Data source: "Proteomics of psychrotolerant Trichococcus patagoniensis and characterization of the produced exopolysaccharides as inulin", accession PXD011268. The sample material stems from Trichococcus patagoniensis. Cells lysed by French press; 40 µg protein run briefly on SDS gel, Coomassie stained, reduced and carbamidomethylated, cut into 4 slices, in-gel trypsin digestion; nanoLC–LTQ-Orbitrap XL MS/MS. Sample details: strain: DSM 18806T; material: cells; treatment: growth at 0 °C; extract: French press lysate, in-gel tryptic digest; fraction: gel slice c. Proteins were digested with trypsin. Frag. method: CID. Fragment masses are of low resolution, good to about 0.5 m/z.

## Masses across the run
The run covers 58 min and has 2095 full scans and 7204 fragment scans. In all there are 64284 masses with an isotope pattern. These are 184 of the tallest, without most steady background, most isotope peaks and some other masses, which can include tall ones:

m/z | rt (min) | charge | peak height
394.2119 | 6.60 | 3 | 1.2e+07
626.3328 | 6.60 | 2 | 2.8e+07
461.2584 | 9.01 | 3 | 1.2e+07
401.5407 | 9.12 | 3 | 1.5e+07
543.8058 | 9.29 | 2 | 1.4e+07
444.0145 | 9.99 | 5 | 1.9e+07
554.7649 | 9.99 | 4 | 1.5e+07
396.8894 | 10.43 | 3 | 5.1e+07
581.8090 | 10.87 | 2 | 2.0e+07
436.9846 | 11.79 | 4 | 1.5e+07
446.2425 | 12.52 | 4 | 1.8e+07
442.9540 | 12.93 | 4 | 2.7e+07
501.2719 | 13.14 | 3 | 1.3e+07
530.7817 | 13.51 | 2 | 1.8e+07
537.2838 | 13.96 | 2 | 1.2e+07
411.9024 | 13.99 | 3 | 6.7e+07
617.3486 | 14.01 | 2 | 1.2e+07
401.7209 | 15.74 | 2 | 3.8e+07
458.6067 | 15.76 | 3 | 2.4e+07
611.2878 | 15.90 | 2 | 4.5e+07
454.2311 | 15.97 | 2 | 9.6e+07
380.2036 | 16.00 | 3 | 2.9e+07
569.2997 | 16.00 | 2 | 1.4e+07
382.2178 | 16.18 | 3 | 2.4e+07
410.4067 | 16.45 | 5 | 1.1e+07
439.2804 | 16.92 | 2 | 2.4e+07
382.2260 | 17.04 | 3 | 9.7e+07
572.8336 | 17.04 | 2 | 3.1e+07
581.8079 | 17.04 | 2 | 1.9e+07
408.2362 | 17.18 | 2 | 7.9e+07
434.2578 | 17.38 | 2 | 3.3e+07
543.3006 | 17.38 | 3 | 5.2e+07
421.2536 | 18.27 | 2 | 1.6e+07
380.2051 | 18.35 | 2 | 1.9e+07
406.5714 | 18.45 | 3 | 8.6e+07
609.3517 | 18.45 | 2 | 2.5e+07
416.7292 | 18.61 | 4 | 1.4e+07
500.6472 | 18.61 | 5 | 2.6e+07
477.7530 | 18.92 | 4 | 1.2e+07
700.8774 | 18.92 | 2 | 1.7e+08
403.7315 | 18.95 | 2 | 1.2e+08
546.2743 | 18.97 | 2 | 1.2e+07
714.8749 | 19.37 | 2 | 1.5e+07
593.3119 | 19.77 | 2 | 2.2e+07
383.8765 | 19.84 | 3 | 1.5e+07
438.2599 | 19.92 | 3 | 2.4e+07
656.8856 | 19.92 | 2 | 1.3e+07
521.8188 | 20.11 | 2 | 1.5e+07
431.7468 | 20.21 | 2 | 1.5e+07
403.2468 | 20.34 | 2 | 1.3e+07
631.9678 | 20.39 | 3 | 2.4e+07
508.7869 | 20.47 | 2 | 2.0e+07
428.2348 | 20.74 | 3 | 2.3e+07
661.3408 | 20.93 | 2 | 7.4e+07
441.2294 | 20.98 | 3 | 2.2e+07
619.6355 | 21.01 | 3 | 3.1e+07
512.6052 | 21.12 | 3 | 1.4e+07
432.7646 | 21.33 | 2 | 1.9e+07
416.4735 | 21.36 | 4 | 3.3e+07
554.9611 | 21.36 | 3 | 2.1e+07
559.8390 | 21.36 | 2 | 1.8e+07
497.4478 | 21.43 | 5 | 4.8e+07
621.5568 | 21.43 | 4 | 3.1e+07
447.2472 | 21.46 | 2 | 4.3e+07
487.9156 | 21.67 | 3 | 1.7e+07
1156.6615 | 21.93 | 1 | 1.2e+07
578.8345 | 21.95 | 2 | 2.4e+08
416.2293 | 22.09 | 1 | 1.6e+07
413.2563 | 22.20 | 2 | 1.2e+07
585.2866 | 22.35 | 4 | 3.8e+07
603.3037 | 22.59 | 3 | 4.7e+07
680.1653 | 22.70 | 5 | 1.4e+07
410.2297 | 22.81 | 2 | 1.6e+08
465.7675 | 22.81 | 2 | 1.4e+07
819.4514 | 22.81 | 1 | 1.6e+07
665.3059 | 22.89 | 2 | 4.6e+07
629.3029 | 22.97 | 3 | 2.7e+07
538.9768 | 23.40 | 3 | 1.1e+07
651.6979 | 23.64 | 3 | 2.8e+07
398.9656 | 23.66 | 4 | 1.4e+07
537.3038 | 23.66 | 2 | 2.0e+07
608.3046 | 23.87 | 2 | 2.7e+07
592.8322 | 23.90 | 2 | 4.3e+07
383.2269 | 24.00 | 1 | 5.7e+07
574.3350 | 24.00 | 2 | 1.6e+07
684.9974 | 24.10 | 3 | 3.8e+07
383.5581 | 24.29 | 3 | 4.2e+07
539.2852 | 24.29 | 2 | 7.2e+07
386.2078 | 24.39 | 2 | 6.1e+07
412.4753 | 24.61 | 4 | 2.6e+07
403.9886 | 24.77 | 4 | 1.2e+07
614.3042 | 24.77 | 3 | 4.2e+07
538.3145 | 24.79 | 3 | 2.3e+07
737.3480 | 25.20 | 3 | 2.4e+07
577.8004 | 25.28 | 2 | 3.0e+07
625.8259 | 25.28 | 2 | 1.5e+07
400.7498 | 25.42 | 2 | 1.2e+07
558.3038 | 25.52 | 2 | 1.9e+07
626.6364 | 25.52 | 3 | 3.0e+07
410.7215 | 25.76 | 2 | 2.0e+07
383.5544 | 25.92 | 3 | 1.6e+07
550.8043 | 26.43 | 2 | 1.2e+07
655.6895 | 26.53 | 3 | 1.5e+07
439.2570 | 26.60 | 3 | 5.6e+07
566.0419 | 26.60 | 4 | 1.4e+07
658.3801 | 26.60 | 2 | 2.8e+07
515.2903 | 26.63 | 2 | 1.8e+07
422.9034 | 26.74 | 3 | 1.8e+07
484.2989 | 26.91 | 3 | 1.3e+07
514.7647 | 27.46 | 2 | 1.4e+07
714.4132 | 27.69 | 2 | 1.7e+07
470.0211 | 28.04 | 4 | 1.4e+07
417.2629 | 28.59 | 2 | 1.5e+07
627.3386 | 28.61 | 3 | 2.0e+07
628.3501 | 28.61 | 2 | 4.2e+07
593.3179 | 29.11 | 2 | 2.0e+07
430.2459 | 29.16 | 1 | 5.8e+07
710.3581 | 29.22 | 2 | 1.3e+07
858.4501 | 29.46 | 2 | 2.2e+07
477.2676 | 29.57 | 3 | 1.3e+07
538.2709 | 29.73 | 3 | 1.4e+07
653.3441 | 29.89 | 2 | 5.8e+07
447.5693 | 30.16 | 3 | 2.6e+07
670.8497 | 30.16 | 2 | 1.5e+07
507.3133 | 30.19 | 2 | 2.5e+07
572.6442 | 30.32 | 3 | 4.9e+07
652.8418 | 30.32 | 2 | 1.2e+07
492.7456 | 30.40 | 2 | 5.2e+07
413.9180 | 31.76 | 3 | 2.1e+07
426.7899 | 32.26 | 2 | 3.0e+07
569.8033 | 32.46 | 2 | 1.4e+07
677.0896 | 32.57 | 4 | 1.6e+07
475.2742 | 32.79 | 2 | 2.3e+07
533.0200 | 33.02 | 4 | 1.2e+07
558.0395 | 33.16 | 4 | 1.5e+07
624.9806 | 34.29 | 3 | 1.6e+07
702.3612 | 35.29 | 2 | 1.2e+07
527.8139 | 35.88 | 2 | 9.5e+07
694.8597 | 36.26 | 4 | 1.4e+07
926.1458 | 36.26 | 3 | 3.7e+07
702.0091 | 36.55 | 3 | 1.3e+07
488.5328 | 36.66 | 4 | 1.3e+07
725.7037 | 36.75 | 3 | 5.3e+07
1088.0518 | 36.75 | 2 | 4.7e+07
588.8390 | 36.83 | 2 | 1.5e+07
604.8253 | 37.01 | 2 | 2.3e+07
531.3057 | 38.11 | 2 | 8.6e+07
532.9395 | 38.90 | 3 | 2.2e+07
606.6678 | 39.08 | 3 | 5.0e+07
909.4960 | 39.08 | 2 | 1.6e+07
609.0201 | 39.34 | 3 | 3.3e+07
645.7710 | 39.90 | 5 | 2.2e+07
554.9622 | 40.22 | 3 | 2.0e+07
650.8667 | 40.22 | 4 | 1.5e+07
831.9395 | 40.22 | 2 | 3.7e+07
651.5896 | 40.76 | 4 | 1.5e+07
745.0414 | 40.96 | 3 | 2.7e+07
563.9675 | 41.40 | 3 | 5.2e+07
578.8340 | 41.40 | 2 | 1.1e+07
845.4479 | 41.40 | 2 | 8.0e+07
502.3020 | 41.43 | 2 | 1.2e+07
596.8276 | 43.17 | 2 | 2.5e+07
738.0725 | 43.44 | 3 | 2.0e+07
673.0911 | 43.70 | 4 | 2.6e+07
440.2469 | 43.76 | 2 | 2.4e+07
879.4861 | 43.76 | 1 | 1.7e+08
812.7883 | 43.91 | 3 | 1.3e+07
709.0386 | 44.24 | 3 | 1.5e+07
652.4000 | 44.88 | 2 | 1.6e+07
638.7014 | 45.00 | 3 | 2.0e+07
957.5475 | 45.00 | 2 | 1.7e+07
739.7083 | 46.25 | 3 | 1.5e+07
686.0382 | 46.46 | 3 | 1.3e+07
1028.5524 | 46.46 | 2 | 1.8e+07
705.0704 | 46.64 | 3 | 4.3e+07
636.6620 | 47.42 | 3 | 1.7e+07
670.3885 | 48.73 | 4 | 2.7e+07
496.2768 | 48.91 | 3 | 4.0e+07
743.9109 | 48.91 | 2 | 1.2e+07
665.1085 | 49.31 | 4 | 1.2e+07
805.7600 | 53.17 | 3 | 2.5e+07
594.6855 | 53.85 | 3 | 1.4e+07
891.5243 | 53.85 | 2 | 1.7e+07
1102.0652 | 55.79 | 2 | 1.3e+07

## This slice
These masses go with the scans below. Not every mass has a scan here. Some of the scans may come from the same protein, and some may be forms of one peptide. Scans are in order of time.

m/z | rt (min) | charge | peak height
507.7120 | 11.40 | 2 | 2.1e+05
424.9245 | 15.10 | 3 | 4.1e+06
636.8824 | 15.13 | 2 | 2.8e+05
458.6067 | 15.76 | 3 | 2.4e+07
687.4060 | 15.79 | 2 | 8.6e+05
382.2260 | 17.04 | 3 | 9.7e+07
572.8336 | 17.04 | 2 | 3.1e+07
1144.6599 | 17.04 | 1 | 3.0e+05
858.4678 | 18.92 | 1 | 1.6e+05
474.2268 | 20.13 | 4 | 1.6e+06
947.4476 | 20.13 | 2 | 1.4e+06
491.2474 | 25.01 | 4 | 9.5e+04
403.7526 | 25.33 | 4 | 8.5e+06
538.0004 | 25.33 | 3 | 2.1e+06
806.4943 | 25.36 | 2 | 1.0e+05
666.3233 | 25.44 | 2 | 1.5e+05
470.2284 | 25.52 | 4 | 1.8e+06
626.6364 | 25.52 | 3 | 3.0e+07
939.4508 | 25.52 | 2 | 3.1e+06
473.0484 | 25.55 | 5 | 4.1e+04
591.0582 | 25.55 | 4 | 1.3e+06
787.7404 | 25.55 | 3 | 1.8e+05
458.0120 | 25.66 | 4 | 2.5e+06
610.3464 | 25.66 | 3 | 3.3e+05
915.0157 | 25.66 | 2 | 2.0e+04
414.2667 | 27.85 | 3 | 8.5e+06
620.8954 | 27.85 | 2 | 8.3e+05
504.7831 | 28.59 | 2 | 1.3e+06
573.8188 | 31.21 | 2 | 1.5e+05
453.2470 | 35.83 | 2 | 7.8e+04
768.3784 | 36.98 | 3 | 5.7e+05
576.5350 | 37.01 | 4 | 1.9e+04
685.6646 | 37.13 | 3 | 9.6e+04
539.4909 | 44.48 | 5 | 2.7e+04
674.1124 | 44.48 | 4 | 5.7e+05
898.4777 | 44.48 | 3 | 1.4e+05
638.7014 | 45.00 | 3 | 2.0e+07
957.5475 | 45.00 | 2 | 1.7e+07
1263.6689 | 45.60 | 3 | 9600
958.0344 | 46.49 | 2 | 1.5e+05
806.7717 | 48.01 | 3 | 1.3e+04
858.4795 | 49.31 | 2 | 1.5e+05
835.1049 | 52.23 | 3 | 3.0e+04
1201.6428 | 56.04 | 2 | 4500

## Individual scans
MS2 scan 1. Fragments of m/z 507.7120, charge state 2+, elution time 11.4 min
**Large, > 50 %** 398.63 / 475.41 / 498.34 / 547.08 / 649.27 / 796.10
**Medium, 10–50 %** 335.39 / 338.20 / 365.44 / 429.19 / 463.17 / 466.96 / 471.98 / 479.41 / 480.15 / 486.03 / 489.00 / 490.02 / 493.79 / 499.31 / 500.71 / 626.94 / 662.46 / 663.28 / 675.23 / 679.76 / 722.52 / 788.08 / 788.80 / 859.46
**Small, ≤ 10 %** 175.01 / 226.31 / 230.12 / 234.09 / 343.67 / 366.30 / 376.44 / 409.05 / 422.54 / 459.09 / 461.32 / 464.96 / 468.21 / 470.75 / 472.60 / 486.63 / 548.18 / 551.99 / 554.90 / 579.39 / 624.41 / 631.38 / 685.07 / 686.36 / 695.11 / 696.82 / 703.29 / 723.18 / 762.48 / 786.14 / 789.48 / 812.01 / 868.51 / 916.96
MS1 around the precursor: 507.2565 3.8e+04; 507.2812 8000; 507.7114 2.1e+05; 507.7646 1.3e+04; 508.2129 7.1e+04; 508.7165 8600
Identified fragments:
  175.01 y1 +R
  463.17 y3 +QC[Carbamidomethyl]
  649.27 y5 +AD
  796.10 y6 +M[Oxidation]
  398.63 y6^2
  631.38 y5-18
  663.28 b6-17
  338.20 a3
  498.34 precursor-18^2
Best candidate: AFM[Oxidation]ADQC[Carbamidomethyl]R
Confidence: confident, 99%

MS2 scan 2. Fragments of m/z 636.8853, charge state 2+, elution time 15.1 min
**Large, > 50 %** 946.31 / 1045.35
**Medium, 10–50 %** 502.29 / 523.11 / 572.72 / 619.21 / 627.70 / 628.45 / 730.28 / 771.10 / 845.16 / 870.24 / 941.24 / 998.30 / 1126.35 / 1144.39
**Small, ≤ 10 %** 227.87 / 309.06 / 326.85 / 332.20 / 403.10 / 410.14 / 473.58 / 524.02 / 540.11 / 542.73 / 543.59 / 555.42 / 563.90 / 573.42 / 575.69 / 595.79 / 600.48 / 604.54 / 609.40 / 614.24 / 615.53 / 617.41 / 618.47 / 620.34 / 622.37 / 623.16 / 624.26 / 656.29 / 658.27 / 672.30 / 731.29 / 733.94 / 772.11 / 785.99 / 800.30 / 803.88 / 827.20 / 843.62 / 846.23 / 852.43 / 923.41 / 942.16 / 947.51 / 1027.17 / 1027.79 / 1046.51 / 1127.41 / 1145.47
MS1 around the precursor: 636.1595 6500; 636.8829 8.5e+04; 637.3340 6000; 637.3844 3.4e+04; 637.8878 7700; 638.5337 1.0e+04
Identified fragments:
  403.10 y4
  502.29 y5 +V
  730.28 y7 +LD
  845.16 y8 +D
  946.31 y9 +T
  1045.35 y10 +V
  523.11 y10^2
  1144.39 y11 +V
  572.72 y11^2
  227.87 b2 +KV
  656.29 b6
  771.10 b7 +D
  870.24 b8 +V
  941.24 b9 +A
  998.30 b10 +G
  1126.35 b11 +K
  827.20 y8-18
  410.14 b4-18
  923.41 b9-18
  627.70 precursor-18^2
  731.29 y7 M+1
  772.11 b7 M+1
  846.23 y8 M+1
  942.16 b9 M+1
  947.51 y9 M+1
  1046.51 y10 M+1
  1145.47 y11 M+1
Best candidate: KVVTDLDVAGKK
Confidence: confident, 99%

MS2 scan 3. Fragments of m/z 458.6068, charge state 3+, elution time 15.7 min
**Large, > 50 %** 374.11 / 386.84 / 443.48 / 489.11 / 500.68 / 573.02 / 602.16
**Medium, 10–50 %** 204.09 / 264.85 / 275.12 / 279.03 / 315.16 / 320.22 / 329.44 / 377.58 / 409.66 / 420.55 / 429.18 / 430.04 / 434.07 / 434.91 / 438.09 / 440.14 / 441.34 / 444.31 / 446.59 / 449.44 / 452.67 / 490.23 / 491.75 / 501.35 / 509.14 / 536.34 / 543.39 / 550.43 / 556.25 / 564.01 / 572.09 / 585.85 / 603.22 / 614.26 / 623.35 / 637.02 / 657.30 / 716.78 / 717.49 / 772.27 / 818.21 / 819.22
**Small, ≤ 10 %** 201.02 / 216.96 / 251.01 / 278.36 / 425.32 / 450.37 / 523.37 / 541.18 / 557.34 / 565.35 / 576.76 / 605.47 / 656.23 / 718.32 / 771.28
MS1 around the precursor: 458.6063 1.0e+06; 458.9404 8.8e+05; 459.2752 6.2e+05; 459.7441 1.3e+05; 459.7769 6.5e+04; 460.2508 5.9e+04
Identified fragments:
  204.09 y2 +GK
  275.12 y3 +A
  374.11 y4 +V
  489.11 y5 +D
  602.16 y6 +L
  818.21 y8 +TD
  409.66 y8^2
  509.14 y10^2 +VV
  573.02 y11^2 +K
  637.02 y12^2 +K
  556.25 b5
  657.30 b6 +T
  772.27 b7 +D
  386.84 b7^2
  443.48 b8^2 +L
  500.68 b9^2 +D
  550.43 b10^2 +V
  585.85 b11^2 +A
  614.26 b12^2 +G
  440.14 b4-17
  320.22 b6-18^2
  576.76 b11-18^2
  605.47 b12-18^2
  452.67 precursor-18^3
  490.23 y5 M+1
  557.34 b5 M+1
  603.22 y6 M+1
  819.22 y8 M+1
Best candidate: TKKVVTDLDVAGK
Confidence: confident, 99%

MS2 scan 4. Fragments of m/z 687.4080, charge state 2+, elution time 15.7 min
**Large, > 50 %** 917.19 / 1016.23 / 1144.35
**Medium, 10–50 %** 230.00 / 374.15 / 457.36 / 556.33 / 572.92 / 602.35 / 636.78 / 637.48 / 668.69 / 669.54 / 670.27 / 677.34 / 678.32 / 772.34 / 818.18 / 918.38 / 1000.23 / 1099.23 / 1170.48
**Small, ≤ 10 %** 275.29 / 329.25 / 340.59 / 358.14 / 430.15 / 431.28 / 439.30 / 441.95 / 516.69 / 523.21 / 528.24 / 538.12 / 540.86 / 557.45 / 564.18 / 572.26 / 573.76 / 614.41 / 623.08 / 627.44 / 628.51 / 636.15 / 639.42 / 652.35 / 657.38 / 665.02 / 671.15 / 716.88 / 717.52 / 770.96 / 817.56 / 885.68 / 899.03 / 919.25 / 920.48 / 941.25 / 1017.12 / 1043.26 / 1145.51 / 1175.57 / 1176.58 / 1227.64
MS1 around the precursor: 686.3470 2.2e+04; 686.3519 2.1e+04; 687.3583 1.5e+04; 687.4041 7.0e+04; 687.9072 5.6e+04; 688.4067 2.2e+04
The same neutral mass as scan 3, in a different charge state and at about the same time. The peaks in common include that scan's b5, b6, b7, y4, y6, y8, y11^2 and y12^2.
Identified fragments:
  374.15 y4
  602.35 y6 +LD
  716.88 y7 +D
  818.18 y8 +T
  917.19 y9 +V
  1016.23 y10 +V
  1144.35 y11 +K
  572.92 y11^2
  636.78 y12^2 +K
  230.00 b2 +TK
  358.14 b3 +K
  457.36 b4 +V
  556.33 b5 +V
  657.38 b6 +T
  772.34 b7 +D
  1000.23 b9 +LD
  1099.23 b10 +V
  1170.48 b11 +A
  1227.64 b12 +G
  439.30 b4-18
  538.12 b5-18
  528.24 a5
  678.32 precursor-18^2
  557.45 b5 M+1
  918.38 y9 M+1
  1017.12 y10 M+1
  1145.51 y11 M+1
Best candidate: TKKVVTDLDVAGK
Confidence: confident, 99%

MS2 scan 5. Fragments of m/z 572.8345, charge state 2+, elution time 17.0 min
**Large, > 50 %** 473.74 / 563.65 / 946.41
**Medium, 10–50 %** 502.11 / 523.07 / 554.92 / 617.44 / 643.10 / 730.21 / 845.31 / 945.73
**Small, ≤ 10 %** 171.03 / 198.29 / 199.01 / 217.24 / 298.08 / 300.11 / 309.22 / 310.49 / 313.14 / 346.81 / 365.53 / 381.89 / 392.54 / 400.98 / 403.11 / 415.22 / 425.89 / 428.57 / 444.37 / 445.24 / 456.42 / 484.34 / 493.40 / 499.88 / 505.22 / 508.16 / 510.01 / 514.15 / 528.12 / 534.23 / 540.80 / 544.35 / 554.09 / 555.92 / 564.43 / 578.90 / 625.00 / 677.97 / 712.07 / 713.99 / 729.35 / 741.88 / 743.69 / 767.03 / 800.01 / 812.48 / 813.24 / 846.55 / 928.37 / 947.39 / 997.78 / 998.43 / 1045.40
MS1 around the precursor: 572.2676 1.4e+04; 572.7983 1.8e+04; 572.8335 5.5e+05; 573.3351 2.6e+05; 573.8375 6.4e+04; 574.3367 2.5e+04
Compared with scan 2, the neutral mass is about 128.10 Da lighter. Recurring here: that scan's y4, y5, y7, y8, y9, y10 and y10^2. Shifted by that mass: scan 2's b6 to 528.12 (b5 here), b7 to 643.10 (b6 here), b11 to 998.43 (b10 here).
Identified fragments:
  403.11 y4
  502.11 y5 +V
  617.44 y6 +D
  730.21 y7 +L
  845.31 y8 +D
  946.41 y9 +T
  473.74 y9^2
  1045.40 y10 +V
  523.07 y10^2
  199.01 b2 +VV
  300.11 b3 +T
  415.22 b4 +D
  528.12 b5 +L
  643.10 b6 +D
  998.43 b10
  928.37 y9-18
  171.03 a2
  563.65 precursor-18^2
  947.39 y9 M+1
Best candidate: VVTDLDVAGKK
Confidence: confident, 99%

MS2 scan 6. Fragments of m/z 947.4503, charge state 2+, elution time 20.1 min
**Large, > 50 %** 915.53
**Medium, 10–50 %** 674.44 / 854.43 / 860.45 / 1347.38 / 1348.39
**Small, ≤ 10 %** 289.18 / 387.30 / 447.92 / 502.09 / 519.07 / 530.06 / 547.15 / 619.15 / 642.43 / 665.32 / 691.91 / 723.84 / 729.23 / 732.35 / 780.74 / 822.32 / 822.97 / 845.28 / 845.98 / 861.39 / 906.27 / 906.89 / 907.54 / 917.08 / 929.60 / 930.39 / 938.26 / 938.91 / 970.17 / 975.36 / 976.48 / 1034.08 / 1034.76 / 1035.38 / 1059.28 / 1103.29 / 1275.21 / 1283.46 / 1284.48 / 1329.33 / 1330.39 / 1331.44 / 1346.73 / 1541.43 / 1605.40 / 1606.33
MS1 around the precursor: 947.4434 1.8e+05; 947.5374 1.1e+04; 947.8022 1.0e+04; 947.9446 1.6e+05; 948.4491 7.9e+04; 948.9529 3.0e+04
Identified fragments:
  289.18 y2 +NR
  619.15 y5 +TND
  732.35 y6 +I
  860.45 y8 +GA
  975.36 y9 +D
  1347.38 y12 +PM[Oxidation]K
  674.44 y12^2
  854.43 y15^2 +FNV
  547.15 b5
  1605.40 b15
  1329.33 y12-18
  1330.39 y12-17
  530.06 b5-17
  861.39 y8 M+1
  976.48 y9 M+1
  1331.44 y12-17 M+1
  1348.39 y12 M+1
  1606.33 b15 M+1
Best candidate: ADFNVPM[Oxidation]KDGAITNDNR
Confidence: confident, 99%

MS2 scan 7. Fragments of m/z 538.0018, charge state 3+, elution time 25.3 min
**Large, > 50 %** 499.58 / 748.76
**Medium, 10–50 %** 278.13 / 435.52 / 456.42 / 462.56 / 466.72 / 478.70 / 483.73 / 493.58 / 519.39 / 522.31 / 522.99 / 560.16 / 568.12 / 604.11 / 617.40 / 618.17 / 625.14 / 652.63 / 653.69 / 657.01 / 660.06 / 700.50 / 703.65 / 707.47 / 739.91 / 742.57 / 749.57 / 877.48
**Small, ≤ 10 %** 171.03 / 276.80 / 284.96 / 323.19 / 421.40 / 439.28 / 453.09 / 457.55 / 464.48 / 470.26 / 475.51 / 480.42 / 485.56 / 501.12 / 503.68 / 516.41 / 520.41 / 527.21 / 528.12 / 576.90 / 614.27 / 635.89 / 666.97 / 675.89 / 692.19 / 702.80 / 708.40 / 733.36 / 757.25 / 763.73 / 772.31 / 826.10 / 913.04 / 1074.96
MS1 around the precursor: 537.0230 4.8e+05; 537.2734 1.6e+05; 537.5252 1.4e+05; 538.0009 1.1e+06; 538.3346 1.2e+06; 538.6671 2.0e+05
Identified fragments:
  614.27 y5
  742.57 y6 +K
  485.56 y9^2 +VAG
  657.01 y12^2 +DLD
  707.47 y13^2 +T
  757.25 y14^2 +V
  499.58 b10^2
  171.03 a2
Best candidate: VVTDLDVAGKKVLVR
Confidence: confident, 98%

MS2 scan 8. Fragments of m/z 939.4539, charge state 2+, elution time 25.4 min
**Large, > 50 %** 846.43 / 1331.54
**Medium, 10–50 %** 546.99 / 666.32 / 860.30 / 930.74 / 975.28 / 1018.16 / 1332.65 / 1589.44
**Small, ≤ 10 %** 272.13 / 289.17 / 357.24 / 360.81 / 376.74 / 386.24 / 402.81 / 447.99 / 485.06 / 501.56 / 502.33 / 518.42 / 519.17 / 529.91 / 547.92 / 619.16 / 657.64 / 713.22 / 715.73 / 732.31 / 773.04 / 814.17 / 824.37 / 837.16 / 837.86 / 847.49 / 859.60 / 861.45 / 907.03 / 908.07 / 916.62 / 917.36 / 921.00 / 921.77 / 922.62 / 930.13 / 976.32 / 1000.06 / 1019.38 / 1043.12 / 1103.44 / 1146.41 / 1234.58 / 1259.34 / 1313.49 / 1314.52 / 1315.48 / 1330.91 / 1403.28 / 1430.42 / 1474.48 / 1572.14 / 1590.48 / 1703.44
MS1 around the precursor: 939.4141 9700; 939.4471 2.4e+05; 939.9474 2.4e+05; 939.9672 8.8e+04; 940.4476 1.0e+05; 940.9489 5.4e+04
Relative to scan 6, the neutral mass is about 15.99 Da lighter. Shared peaks include that scan's b5, y2, y5, y6, y8 and y9. Shifted by that mass, divided by the ion's charge: scan 6's b15 to 1589.44, y12 to 1331.54, y12^2 to 666.32, y15^2 to 846.43.
Identified fragments:
  289.17 y2 +NR
  619.16 y5 +TND
  732.31 y6 +I
  860.30 y8 +GA
  975.28 y9 +D
  1103.44 y10 +K
  1234.58 y11 +M
  1331.54 y12 +P
  666.32 y12^2
  715.73 y13^2 +V
  773.04 y14^2 +N
  846.43 y15^2 +F
  447.99 b4
  546.99 b5 +V
  1018.16 b9
  1146.41 b11 +GA
  1259.34 b12 +I
  1589.44 b15 +TND
  1313.49 y12-18
  1314.52 y12-17
  837.86 y15-18^2 or y15-17^2
  547.92 b5 M+1
  861.45 y8 M+1
  976.32 y9 M+1
  1315.48 y12-17 M+1
  1332.65 y12 M+1
  1590.48 b15 M+1
Best candidate: ADFNVPMKDGAITNDNR
Confidence: confident, 99%

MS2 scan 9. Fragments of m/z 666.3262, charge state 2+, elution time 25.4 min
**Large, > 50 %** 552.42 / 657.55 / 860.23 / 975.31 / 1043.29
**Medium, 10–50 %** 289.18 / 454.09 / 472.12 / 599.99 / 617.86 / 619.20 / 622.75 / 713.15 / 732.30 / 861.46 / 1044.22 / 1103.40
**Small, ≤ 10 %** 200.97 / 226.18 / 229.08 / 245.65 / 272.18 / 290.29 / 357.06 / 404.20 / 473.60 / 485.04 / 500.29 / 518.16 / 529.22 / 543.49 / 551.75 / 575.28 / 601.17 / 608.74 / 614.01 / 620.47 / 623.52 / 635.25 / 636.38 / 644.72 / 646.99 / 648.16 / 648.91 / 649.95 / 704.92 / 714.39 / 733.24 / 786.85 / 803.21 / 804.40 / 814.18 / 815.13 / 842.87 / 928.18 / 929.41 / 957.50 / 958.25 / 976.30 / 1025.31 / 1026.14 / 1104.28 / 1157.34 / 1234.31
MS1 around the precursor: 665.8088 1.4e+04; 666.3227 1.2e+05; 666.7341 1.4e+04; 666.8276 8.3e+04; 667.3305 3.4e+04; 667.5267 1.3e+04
Compared with scan 8, this peptide measures about 546.26 Da lighter. Shared peaks include scan 8's y2, y5, y6, y8, y9, y10 and y11. Shifted by that mass: that scan's b9 to 472.12 (b4 here), b11 to 599.99 (b6 here), b12 to 713.15 (b7 here), b15 to 1043.29 (b10 here).
Identified fragments:
  289.18 y2 +NR
  404.20 y3 +D
  518.16 y4 +N
  619.20 y5 +T
  732.30 y6 +I
  803.21 y7 +A
  860.23 y8 +G
  975.31 y9 +D
  1103.40 y10 +K
  552.42 y10^2
  1234.31 y11 +M
  617.86 y11^2
  229.08 b2 +PM
  357.06 b3 +K
  472.12 b4 +D
  529.22 b5 +G
  599.99 b6 +A
  713.15 b7 +I
  814.18 b8 +T
  928.18 b9 +N
  1043.29 b10 +D
  1157.34 b11 +N
  958.25 y9-17
  454.09 b4-18
  1025.31 b10-18
  200.97 a2
  657.55 precursor-18^2
  601.17 b6 M+1
  733.24 y6 M+1
  804.40 y7 M+1
  976.30 y9 M+1
  1044.22 b10 M+1
  1104.28 y10 M+1
Best candidate: PMKDGAITNDNR
Confidence: confident, 99%

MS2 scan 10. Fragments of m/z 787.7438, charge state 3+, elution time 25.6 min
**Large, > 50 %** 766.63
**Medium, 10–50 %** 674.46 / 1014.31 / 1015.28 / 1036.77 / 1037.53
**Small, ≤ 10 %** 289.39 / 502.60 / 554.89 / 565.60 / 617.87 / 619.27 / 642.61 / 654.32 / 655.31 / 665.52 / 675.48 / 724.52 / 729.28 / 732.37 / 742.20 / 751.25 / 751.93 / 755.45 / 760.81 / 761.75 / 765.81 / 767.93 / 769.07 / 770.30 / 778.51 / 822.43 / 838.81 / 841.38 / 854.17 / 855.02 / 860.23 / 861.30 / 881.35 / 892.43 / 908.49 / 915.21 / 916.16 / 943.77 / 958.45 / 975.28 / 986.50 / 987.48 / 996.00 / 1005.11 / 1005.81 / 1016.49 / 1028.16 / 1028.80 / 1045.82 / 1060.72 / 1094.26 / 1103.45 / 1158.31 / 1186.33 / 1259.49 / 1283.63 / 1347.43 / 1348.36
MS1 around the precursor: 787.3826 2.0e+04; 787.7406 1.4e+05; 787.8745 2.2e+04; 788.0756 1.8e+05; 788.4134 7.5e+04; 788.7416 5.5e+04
Against scan 6, this peptide measures about 467.32 Da heavier. Shared peaks include that scan's y5, y6, y8, y9, y12, y12^2 and y15^2. Shifted by that mass: that scan's b5 to 1014.31 (b9 here).
Identified fragments:
  619.27 y5
  732.37 y6 +I
  860.23 y8 +GA
  975.28 y9 +D
  1103.45 y10 +K
  1347.43 y12 +PM[Oxidation]
  674.46 y12^2
  854.17 y15^2 +FNV
  654.32 b6
  915.21 b8 +FN
  1014.31 b9 +V
  751.25 b13^2
  1036.77 b19^2
  655.31 b6 M+1
  861.30 y8 M+1
  916.16 b8 M+1
  1015.28 b9 M+1
  1348.36 y12 M+1
Best candidate: VLVRADFNVPM[Oxidation]KDGAITNDNR
Confidence: confident, 99%

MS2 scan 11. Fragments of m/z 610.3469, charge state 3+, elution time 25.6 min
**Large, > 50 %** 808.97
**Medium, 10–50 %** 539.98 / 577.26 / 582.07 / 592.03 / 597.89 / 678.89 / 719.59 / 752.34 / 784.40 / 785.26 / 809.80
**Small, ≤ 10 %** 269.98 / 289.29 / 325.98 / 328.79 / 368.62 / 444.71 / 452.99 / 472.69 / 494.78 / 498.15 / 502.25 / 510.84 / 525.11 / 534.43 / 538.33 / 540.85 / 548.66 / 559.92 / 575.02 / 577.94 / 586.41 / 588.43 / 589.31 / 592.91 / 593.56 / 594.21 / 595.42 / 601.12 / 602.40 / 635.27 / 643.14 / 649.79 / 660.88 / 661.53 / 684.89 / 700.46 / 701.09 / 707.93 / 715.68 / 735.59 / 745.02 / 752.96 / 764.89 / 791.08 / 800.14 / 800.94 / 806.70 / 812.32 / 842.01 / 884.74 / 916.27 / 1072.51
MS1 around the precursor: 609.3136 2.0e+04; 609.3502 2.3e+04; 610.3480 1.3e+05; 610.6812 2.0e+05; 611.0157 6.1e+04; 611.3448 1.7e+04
Identified fragments:
  678.89 y12^2
  752.34 y13^2 +F
  808.97 y14^2 +L
  539.98 y14^3
  784.40 b14^2
  842.01 b15^2 +D
  800.14 y14-18^2
Best candidate: VILFSHLGKVKTDEDK
Confidence: confident, 99%

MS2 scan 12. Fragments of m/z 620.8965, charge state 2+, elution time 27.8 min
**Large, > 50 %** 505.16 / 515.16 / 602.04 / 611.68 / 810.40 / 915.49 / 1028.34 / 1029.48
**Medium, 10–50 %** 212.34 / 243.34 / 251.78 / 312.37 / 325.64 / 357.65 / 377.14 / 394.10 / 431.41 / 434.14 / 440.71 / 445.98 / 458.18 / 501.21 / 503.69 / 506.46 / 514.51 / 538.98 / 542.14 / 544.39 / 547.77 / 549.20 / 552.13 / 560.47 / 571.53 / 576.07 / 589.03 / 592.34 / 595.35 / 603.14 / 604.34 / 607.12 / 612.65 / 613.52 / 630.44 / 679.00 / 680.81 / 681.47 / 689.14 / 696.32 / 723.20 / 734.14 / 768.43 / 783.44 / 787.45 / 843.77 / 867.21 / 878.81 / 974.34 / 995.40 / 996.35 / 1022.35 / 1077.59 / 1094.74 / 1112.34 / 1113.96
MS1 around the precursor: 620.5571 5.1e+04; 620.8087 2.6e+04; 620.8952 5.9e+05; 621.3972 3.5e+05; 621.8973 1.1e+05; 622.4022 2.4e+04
Relative to scan 11, the neutral mass is about 588.24 Da lighter. Shifted by that mass, divided by the ion's charge: that scan's b15^2 to 547.77 (b10^2 here), y13^2 to 458.18 (y8^2 here), y14^2 to 515.16 (y9^2 here).
Identified fragments:
  431.41 y4
  544.39 y5 +L
  681.47 y6 +H
  768.43 y7 +S
  915.49 y8 +F
  458.18 y8^2
  1028.34 y9 +L
  515.16 y9^2
  571.53 y10^2 +I
  560.47 b5
  810.40 b7 +HL
  995.40 b9 +GK
  1094.74 b10 +V
  547.77 b10^2
  542.14 b5-18
  611.68 precursor-18^2
  996.35 b9 M+1
  1029.48 y9 M+1
Best candidate: VILFSHLGKVK
Confidence: confident, 99%

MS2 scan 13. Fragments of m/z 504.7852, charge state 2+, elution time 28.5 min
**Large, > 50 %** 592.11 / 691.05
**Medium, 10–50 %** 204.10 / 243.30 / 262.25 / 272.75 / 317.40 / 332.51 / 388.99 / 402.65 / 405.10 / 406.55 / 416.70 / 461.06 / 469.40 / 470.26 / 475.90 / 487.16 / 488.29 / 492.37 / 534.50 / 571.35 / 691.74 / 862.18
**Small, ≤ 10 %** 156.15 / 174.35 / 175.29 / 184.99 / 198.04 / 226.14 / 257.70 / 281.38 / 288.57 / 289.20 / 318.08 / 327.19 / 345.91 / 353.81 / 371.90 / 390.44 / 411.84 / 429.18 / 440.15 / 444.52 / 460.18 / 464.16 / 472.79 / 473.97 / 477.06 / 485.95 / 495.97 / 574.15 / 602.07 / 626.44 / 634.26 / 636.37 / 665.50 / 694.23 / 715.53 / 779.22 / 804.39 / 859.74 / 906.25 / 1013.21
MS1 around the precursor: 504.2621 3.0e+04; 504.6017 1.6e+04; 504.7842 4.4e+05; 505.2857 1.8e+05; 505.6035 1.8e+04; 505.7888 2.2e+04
Identified fragments:
  592.11 y5
  691.05 y6 +V
  804.39 y7 +L
  402.65 y7^2
  318.08 b3 +GFL
  602.07 b6 +VGQ
  862.18 b8 +IM[Oxidation]
  388.99 y3-18 or a4
  574.15 a6 or y5-18
Best candidate: GFLVGQIM[Oxidation]K
Confidence: confident, 99%

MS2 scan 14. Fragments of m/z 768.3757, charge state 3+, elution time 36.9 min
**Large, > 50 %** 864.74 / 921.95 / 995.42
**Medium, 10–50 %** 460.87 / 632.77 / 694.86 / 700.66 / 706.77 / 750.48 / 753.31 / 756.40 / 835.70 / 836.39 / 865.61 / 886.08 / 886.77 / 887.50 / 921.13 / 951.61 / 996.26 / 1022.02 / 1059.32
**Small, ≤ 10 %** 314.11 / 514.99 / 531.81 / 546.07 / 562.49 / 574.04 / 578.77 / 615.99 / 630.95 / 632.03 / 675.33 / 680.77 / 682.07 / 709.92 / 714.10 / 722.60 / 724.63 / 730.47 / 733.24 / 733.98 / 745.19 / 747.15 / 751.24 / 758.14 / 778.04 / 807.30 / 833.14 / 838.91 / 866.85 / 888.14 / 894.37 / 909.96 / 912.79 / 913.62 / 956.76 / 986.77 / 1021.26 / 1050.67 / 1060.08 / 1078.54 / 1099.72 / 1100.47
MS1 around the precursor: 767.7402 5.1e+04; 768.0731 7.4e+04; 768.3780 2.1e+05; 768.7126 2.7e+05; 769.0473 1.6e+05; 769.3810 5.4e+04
Identified fragments:
  836.39 y15^2
  886.08 y16^2 +T
  921.95 y17^2 +A
  995.42 y18^2 +F
  1059.32 y19^2 +Q
  706.77 y19^3
  314.11 b3 +NAQ
  531.81 b10^2
  675.33 b13^2 +EGT
Best candidate: NAQFATGC[Carbamidomethyl]VIEGTVEDSVIHR
Confidence: fairly confident, 90%

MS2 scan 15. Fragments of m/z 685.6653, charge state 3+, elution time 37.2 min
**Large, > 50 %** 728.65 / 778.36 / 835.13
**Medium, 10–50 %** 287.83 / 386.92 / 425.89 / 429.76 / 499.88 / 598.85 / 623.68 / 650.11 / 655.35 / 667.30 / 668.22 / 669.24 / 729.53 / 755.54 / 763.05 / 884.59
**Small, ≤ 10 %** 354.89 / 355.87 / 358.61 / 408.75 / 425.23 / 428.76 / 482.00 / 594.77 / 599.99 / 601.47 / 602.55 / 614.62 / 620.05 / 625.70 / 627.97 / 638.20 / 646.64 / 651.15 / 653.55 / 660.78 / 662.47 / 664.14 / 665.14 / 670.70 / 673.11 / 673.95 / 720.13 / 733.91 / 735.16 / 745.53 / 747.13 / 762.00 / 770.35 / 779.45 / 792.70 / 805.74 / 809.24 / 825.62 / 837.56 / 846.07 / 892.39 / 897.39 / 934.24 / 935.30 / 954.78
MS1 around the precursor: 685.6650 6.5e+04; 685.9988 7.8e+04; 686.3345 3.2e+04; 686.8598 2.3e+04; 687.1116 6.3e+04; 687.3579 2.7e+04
Identified fragments:
  809.24 y7
  655.35 y11^2
  728.65 y12^2 +F
  778.36 y13^2 +V
  835.13 y14^2 +L
  884.59 y15^2 +V
  287.83 b3 +DGD
  386.92 b4 +V
  499.88 b5 +L
  623.68 b11^2
  954.78 b17^2
  482.00 b5-18
Best candidate: DGDVLVFENTRFEDVDGK
Confidence: confident, 99%

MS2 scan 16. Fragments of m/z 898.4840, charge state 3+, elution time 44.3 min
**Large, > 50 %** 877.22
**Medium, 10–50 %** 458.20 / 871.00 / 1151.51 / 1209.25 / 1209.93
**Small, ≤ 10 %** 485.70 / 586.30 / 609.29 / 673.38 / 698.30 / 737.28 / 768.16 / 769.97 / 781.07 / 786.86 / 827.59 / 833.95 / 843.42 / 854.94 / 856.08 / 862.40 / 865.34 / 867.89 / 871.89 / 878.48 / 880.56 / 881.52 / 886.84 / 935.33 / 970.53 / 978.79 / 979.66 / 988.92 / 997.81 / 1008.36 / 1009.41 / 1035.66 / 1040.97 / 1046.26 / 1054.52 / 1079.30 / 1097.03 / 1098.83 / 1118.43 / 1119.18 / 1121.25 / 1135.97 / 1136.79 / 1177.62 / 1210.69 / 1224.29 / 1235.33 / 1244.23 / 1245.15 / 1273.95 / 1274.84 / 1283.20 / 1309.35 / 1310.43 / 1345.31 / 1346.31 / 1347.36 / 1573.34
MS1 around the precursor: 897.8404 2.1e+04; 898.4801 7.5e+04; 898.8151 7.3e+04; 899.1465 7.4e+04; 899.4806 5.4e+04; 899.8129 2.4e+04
Identified fragments:
  458.20 y4
  586.30 y5 +K
  673.38 y12^2
  786.86 y14^2 +NL
  1035.66 y19^2
  1209.93 y22^2 +M[Oxidation]NS
  737.28 b6
  1008.36 b9 +SAI
  1054.52 b19^2
  1118.43 b20^2 +K
  877.22 b8-18
  1009.41 b9 M+1
Best candidate: M[Oxidation]KM[Oxidation]NSISAILNLTEDETALKPLTK
Confidence: confident, 99%

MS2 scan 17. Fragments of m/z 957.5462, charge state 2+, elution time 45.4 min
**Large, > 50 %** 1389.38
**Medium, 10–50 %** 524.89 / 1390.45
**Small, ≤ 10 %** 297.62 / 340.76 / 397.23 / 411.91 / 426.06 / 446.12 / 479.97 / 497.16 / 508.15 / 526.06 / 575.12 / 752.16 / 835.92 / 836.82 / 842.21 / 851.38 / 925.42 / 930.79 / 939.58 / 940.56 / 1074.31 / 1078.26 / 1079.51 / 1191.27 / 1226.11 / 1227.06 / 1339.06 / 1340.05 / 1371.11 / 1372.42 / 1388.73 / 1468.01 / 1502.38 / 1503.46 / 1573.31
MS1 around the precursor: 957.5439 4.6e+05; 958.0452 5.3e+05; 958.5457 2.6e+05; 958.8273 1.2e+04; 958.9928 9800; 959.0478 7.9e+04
Identified fragments:
  575.12 y5
  1078.26 y9
  1389.38 y12 +PTI
  1502.38 y13 +L
  851.38 y15^2 +QA
  411.91 b4
  524.89 b5 +L
  1372.42 y12-17
  508.15 b5-17
  526.06 b5 M+1
  1390.45 y12 M+1
  1503.46 y13 M+1
Best candidate: IVQALPTINYLIENNAK
Confidence: confident, 99%

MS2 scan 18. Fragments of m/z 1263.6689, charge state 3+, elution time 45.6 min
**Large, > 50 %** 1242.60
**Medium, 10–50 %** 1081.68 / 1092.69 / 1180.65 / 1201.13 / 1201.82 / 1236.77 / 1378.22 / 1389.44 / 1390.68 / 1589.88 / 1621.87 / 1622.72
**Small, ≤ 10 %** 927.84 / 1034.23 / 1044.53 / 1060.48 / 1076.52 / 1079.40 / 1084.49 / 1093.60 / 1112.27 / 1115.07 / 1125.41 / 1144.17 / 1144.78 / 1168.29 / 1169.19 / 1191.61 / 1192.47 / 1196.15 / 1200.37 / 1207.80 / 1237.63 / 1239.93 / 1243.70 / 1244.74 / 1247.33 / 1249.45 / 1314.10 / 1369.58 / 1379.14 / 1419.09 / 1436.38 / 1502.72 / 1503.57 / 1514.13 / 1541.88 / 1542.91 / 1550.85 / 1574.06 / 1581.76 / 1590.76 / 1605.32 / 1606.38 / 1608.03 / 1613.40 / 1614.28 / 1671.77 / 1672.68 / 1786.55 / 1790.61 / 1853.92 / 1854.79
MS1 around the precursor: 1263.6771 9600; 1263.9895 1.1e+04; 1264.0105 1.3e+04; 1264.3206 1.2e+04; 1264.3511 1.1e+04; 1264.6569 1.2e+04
Identified fragments:
  1389.44 y12
  1502.72 y13 +L
  1092.69 y19^2
  1314.10 y23^2
  1378.22 y25^2 +GA
  1621.87 y29^2
  1081.68 y29^3
  1201.82 y32^3 +FNV
  1034.23 b9
  1605.32 b15
  1044.53 b19^2
  1200.37 b22^2 +QAL
  1606.38 b15 M+1
Best candidate: ADFNVPM[Oxidation]KDGAITNDNRIVQALPTINYLIENNAK
Confidence: fairly confident, 90%

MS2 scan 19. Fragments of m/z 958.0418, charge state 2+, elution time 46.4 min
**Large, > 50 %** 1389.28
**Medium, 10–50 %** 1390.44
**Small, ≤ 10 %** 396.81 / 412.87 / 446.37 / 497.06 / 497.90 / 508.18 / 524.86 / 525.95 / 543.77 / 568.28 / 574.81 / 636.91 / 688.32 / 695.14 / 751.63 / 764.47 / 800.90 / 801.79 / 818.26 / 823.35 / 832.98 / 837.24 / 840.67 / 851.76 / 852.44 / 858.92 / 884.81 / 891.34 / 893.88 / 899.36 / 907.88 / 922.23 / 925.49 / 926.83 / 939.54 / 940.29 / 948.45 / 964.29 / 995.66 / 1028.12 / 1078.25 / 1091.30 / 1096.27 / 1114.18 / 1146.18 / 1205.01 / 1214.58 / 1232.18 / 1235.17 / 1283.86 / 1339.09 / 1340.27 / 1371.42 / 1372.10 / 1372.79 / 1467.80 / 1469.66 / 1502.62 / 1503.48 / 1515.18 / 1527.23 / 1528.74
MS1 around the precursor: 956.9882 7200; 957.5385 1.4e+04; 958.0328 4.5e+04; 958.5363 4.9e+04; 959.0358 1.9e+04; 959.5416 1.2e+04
Relative to scan 17, this peptide measures about 0.99 Da heavier. The peaks in common include scan 17's y5, y9, y12 and y15^2.
Identified fragments:
  574.81 y5
  1078.25 y9
  1389.28 y12 +PTI
  695.14 y12^2
  851.76 y15^2 +Q[Deamidated]AL
  412.87 b4
  525.95 b5 +L
  1114.18 b10
  1371.42 y12-18
  1390.44 y12 M+1
Best candidate: IVQ[Deamidated]ALPTINYLIENNAK
Confidence: leaning, 80%
Competing matches: IVQALPTINYLIENNAK via the M+1 peak (doubtful, 15%)

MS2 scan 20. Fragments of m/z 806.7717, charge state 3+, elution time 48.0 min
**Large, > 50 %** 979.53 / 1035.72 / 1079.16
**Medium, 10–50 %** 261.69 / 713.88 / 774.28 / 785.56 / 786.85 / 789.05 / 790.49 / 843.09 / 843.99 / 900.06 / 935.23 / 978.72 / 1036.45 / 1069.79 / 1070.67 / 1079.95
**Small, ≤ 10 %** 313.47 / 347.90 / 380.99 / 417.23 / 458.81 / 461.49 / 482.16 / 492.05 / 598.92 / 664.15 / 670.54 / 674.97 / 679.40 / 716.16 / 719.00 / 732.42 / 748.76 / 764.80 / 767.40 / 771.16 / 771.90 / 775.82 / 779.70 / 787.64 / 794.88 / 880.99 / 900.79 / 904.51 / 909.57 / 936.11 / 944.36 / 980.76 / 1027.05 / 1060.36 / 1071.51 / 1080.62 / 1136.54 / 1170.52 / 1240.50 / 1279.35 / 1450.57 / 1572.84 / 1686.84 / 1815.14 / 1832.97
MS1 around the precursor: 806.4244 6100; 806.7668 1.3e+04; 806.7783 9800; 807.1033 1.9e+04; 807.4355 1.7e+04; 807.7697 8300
Identified fragments:
  1572.84 y14
  786.85 y14^2
  900.06 y16^2 +IL
  935.23 y17^2 +A
  979.53 y18^2 +S
  1035.72 y19^2 +I
  1079.16 y20^2 +S
  774.28 b14^2
  1832.97 b17 +TAL
  713.88 y20-18^3
Best candidate: M[Oxidation]NSISAILNLTEDETALKPLTK
Confidence: fairly confident, 90%

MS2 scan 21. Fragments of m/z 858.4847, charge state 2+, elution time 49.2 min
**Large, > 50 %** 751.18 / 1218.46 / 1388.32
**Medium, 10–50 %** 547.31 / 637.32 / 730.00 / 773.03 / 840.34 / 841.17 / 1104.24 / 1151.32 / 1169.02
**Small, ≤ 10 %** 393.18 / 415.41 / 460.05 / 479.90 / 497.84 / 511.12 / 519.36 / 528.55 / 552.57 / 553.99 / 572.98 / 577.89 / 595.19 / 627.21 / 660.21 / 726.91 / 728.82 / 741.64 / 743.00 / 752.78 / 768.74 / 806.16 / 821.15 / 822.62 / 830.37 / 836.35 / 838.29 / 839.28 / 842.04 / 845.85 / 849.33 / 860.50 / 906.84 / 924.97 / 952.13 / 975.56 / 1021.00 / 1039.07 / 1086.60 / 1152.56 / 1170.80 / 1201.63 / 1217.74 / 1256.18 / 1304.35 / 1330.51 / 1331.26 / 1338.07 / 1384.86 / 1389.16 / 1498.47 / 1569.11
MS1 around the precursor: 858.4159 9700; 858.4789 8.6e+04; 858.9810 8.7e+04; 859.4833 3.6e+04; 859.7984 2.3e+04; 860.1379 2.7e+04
Identified fragments:
  460.05 y4
  547.31 y5 +S
  660.21 y6 +I
  773.03 y7 +L
  860.50 y8 +S
  1104.24 y10 +DE
  552.57 y10^2
  1218.46 y11 +N
  1388.32 y13 +GL
  751.18 y14^2 +L
  497.84 b5
  726.91 b7 +ND
  1256.18 b12
  1498.47 b14 +EL
  479.90 b5-18
  595.19 b6-17
  838.29 b8-18
  839.28 b8-17
  1151.32 b11-18
  849.33 precursor-18^2
  1389.16 y13 M+1
Best candidate: TLLGLNDESLISELAK
Confidence: confident, 99%

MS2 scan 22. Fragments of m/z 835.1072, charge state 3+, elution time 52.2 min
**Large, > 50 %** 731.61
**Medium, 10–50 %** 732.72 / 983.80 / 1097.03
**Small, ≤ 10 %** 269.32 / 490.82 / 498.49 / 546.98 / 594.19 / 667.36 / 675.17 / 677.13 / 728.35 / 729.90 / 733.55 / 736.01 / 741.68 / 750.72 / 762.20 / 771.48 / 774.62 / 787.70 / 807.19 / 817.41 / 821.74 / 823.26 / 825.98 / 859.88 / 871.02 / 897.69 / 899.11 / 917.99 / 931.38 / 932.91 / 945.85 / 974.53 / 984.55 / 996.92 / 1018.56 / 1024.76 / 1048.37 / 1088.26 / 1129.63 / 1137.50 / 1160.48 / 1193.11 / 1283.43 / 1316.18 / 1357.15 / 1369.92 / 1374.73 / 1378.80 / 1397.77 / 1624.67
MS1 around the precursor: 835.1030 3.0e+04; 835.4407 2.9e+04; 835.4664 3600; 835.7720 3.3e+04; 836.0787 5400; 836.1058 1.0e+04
Identified fragments:
  1374.73 y11
  983.80 y17^2
  1048.37 y18^2 +E
  1097.03 y19^2 +P
  731.61 y19^3
  1088.26 y19-18^2
Best candidate: YFPEPDLPGLTISQEWIDRVK
Confidence: fairly confident, 90%

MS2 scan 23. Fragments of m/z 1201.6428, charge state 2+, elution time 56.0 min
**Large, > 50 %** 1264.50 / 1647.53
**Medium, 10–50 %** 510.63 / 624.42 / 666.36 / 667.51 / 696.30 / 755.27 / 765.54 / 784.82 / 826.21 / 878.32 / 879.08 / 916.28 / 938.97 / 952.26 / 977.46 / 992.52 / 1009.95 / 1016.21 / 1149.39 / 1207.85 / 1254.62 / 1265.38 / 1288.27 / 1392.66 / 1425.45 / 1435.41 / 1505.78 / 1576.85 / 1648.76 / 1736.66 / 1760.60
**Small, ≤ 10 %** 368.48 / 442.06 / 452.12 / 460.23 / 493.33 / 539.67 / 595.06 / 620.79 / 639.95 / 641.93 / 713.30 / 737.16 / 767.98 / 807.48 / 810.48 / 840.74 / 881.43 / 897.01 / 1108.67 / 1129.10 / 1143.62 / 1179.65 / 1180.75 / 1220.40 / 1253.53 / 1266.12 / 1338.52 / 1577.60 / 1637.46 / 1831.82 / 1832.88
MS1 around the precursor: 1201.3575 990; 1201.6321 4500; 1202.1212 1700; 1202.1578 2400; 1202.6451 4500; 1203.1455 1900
Identified fragments:
  666.36 y5
  765.54 y6 +V
  878.32 y7 +L
  977.46 y8 +V
  1149.39 y10 +GD
  1264.50 y11 +D
  1392.66 y12 +K
  1505.78 y13 +L
  1576.85 y14 +A
  1647.53 y15 +A
  1831.82 y17 +AI
  916.28 y17^2
  952.26 y18^2 +A
  1108.67 y21^2 +ALE
  755.27 b8
  826.21 b9 +A
  1253.53 b13
  1425.45 b15 +GD
  713.30 b15^2
  1736.66 b18 +VLV
  737.16 b8-18
  992.52 b11-18
  1265.38 y11 M+1
Best candidate: GEALEAAIAALKDGDVLVFENTR
Confidence: confident, 99%

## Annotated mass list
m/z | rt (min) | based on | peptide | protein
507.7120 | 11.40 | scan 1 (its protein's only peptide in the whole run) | AFM[Oxidation]ADQC[Carbamidomethyl]R | Histidinol phosphate aminotransferase (A0A2T5ID98) (rests on one peptide)
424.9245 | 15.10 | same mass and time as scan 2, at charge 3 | KVVTDLDVAGKK | pgk
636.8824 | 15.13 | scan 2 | KVVTDLDVAGKK | pgk
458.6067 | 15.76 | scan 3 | TKKVVTDLDVAGK | pgk
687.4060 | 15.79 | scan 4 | TKKVVTDLDVAGK | pgk
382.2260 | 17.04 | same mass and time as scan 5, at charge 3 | VVTDLDVAGKK | pgk
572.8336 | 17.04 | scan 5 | VVTDLDVAGKK | pgk
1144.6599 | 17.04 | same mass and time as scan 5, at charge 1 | VVTDLDVAGKK | pgk
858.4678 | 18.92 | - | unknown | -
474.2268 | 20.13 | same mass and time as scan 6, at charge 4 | ADFNVPM[Oxidation]KDGAITNDNR | pgk
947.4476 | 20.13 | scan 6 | ADFNVPM[Oxidation]KDGAITNDNR | pgk
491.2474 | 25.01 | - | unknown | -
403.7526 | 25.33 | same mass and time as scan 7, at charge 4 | VVTDLDVAGKKVLVR | pgk
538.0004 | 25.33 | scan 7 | VVTDLDVAGKKVLVR | pgk
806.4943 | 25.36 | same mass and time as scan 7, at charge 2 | VVTDLDVAGKKVLVR | pgk
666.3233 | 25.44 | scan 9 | PMKDGAITNDNR | pgk
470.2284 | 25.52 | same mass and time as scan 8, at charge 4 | ADFNVPMKDGAITNDNR | pgk
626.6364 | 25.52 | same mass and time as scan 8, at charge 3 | ADFNVPMKDGAITNDNR | pgk
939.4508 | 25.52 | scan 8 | ADFNVPMKDGAITNDNR | pgk
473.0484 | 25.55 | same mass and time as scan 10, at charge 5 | VLVRADFNVPM[Oxidation]KDGAITNDNR | pgk
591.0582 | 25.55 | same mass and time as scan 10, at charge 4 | VLVRADFNVPM[Oxidation]KDGAITNDNR | pgk
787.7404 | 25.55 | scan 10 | VLVRADFNVPM[Oxidation]KDGAITNDNR | pgk
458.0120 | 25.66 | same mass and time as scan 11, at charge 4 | VILFSHLGKVKTDEDK | pgk
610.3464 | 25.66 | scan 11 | VILFSHLGKVKTDEDK | pgk
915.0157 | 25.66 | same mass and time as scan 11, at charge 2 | VILFSHLGKVKTDEDK | pgk
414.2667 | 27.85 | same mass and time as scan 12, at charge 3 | VILFSHLGKVK | pgk
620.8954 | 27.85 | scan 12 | VILFSHLGKVK | pgk
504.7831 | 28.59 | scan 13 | GFLVGQIM[Oxidation]K | gatB
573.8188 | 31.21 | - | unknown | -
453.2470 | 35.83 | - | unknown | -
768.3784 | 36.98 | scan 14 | NAQFATGC[Carbamidomethyl]VIEGTVEDSVIHR | Glucose-1-phosphate adenylyltransferase (A0A2T5IN24)
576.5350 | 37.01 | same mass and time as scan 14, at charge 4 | NAQFATGC[Carbamidomethyl]VIEGTVEDSVIHR | Glucose-1-phosphate adenylyltransferase (A0A2T5IN24)
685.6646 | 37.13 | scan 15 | DGDVLVFENTRFEDVDGK | pgk
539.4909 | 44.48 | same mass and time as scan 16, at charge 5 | M[Oxidation]KM[Oxidation]NSISAILNLTEDETALKPLTK | Glucose-1-phosphate adenylyltransferase (A0A2T5IN24)
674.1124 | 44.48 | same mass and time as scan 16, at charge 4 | M[Oxidation]KM[Oxidation]NSISAILNLTEDETALKPLTK | Glucose-1-phosphate adenylyltransferase (A0A2T5IN24)
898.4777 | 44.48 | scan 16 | M[Oxidation]KM[Oxidation]NSISAILNLTEDETALKPLTK | Glucose-1-phosphate adenylyltransferase (A0A2T5IN24)
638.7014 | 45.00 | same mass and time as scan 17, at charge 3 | IVQALPTINYLIENNAK | pgk
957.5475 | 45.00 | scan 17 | IVQALPTINYLIENNAK | pgk
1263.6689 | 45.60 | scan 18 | ADFNVPM[Oxidation]KDGAITNDNRIVQALPTINYLIENNAK | pgk
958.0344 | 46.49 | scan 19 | IVQ[Deamidated]ALPTINYLIENNAK (uncertain) | pgk
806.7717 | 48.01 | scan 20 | M[Oxidation]NSISAILNLTEDETALKPLTK | Glucose-1-phosphate adenylyltransferase (A0A2T5IN24)
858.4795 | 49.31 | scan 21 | TLLGLNDESLISELAK | Chromosome segregation DNA-binding protein (A0A2T5IIF8)
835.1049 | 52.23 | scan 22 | YFPEPDLPGLTISQEWIDRVK | gatB
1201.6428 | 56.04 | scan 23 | GEALEAAIAALKDGDVLVFENTR | pgk

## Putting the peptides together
- Scans 2, 3, 4, 5, 6, 7, 8, 9, 10, 11, 12, 15, 17, 18, 19 and 23: 13 peptides of Phosphoglycerate kinase (pgk, A0A2T5IN96). These scans cover residues 2-69 and 97-126 of its 396 residues.
- Scans 13 and 22: 2 peptides of Aspartyl/glutamyl-tRNA(Asn/Gln) amidotransferase subunit B (gatB, A0A2T5IMB8). These scans cover residues 270-290 and 446-454 of its 476 residues.
- Scans 14, 16 and 20: 3 peptides of Glucose-1-phosphate adenylyltransferase (C8U37_105120, A0A2T5IN24). These scans cover residues 1-24 and 299-319 of its 381 residues.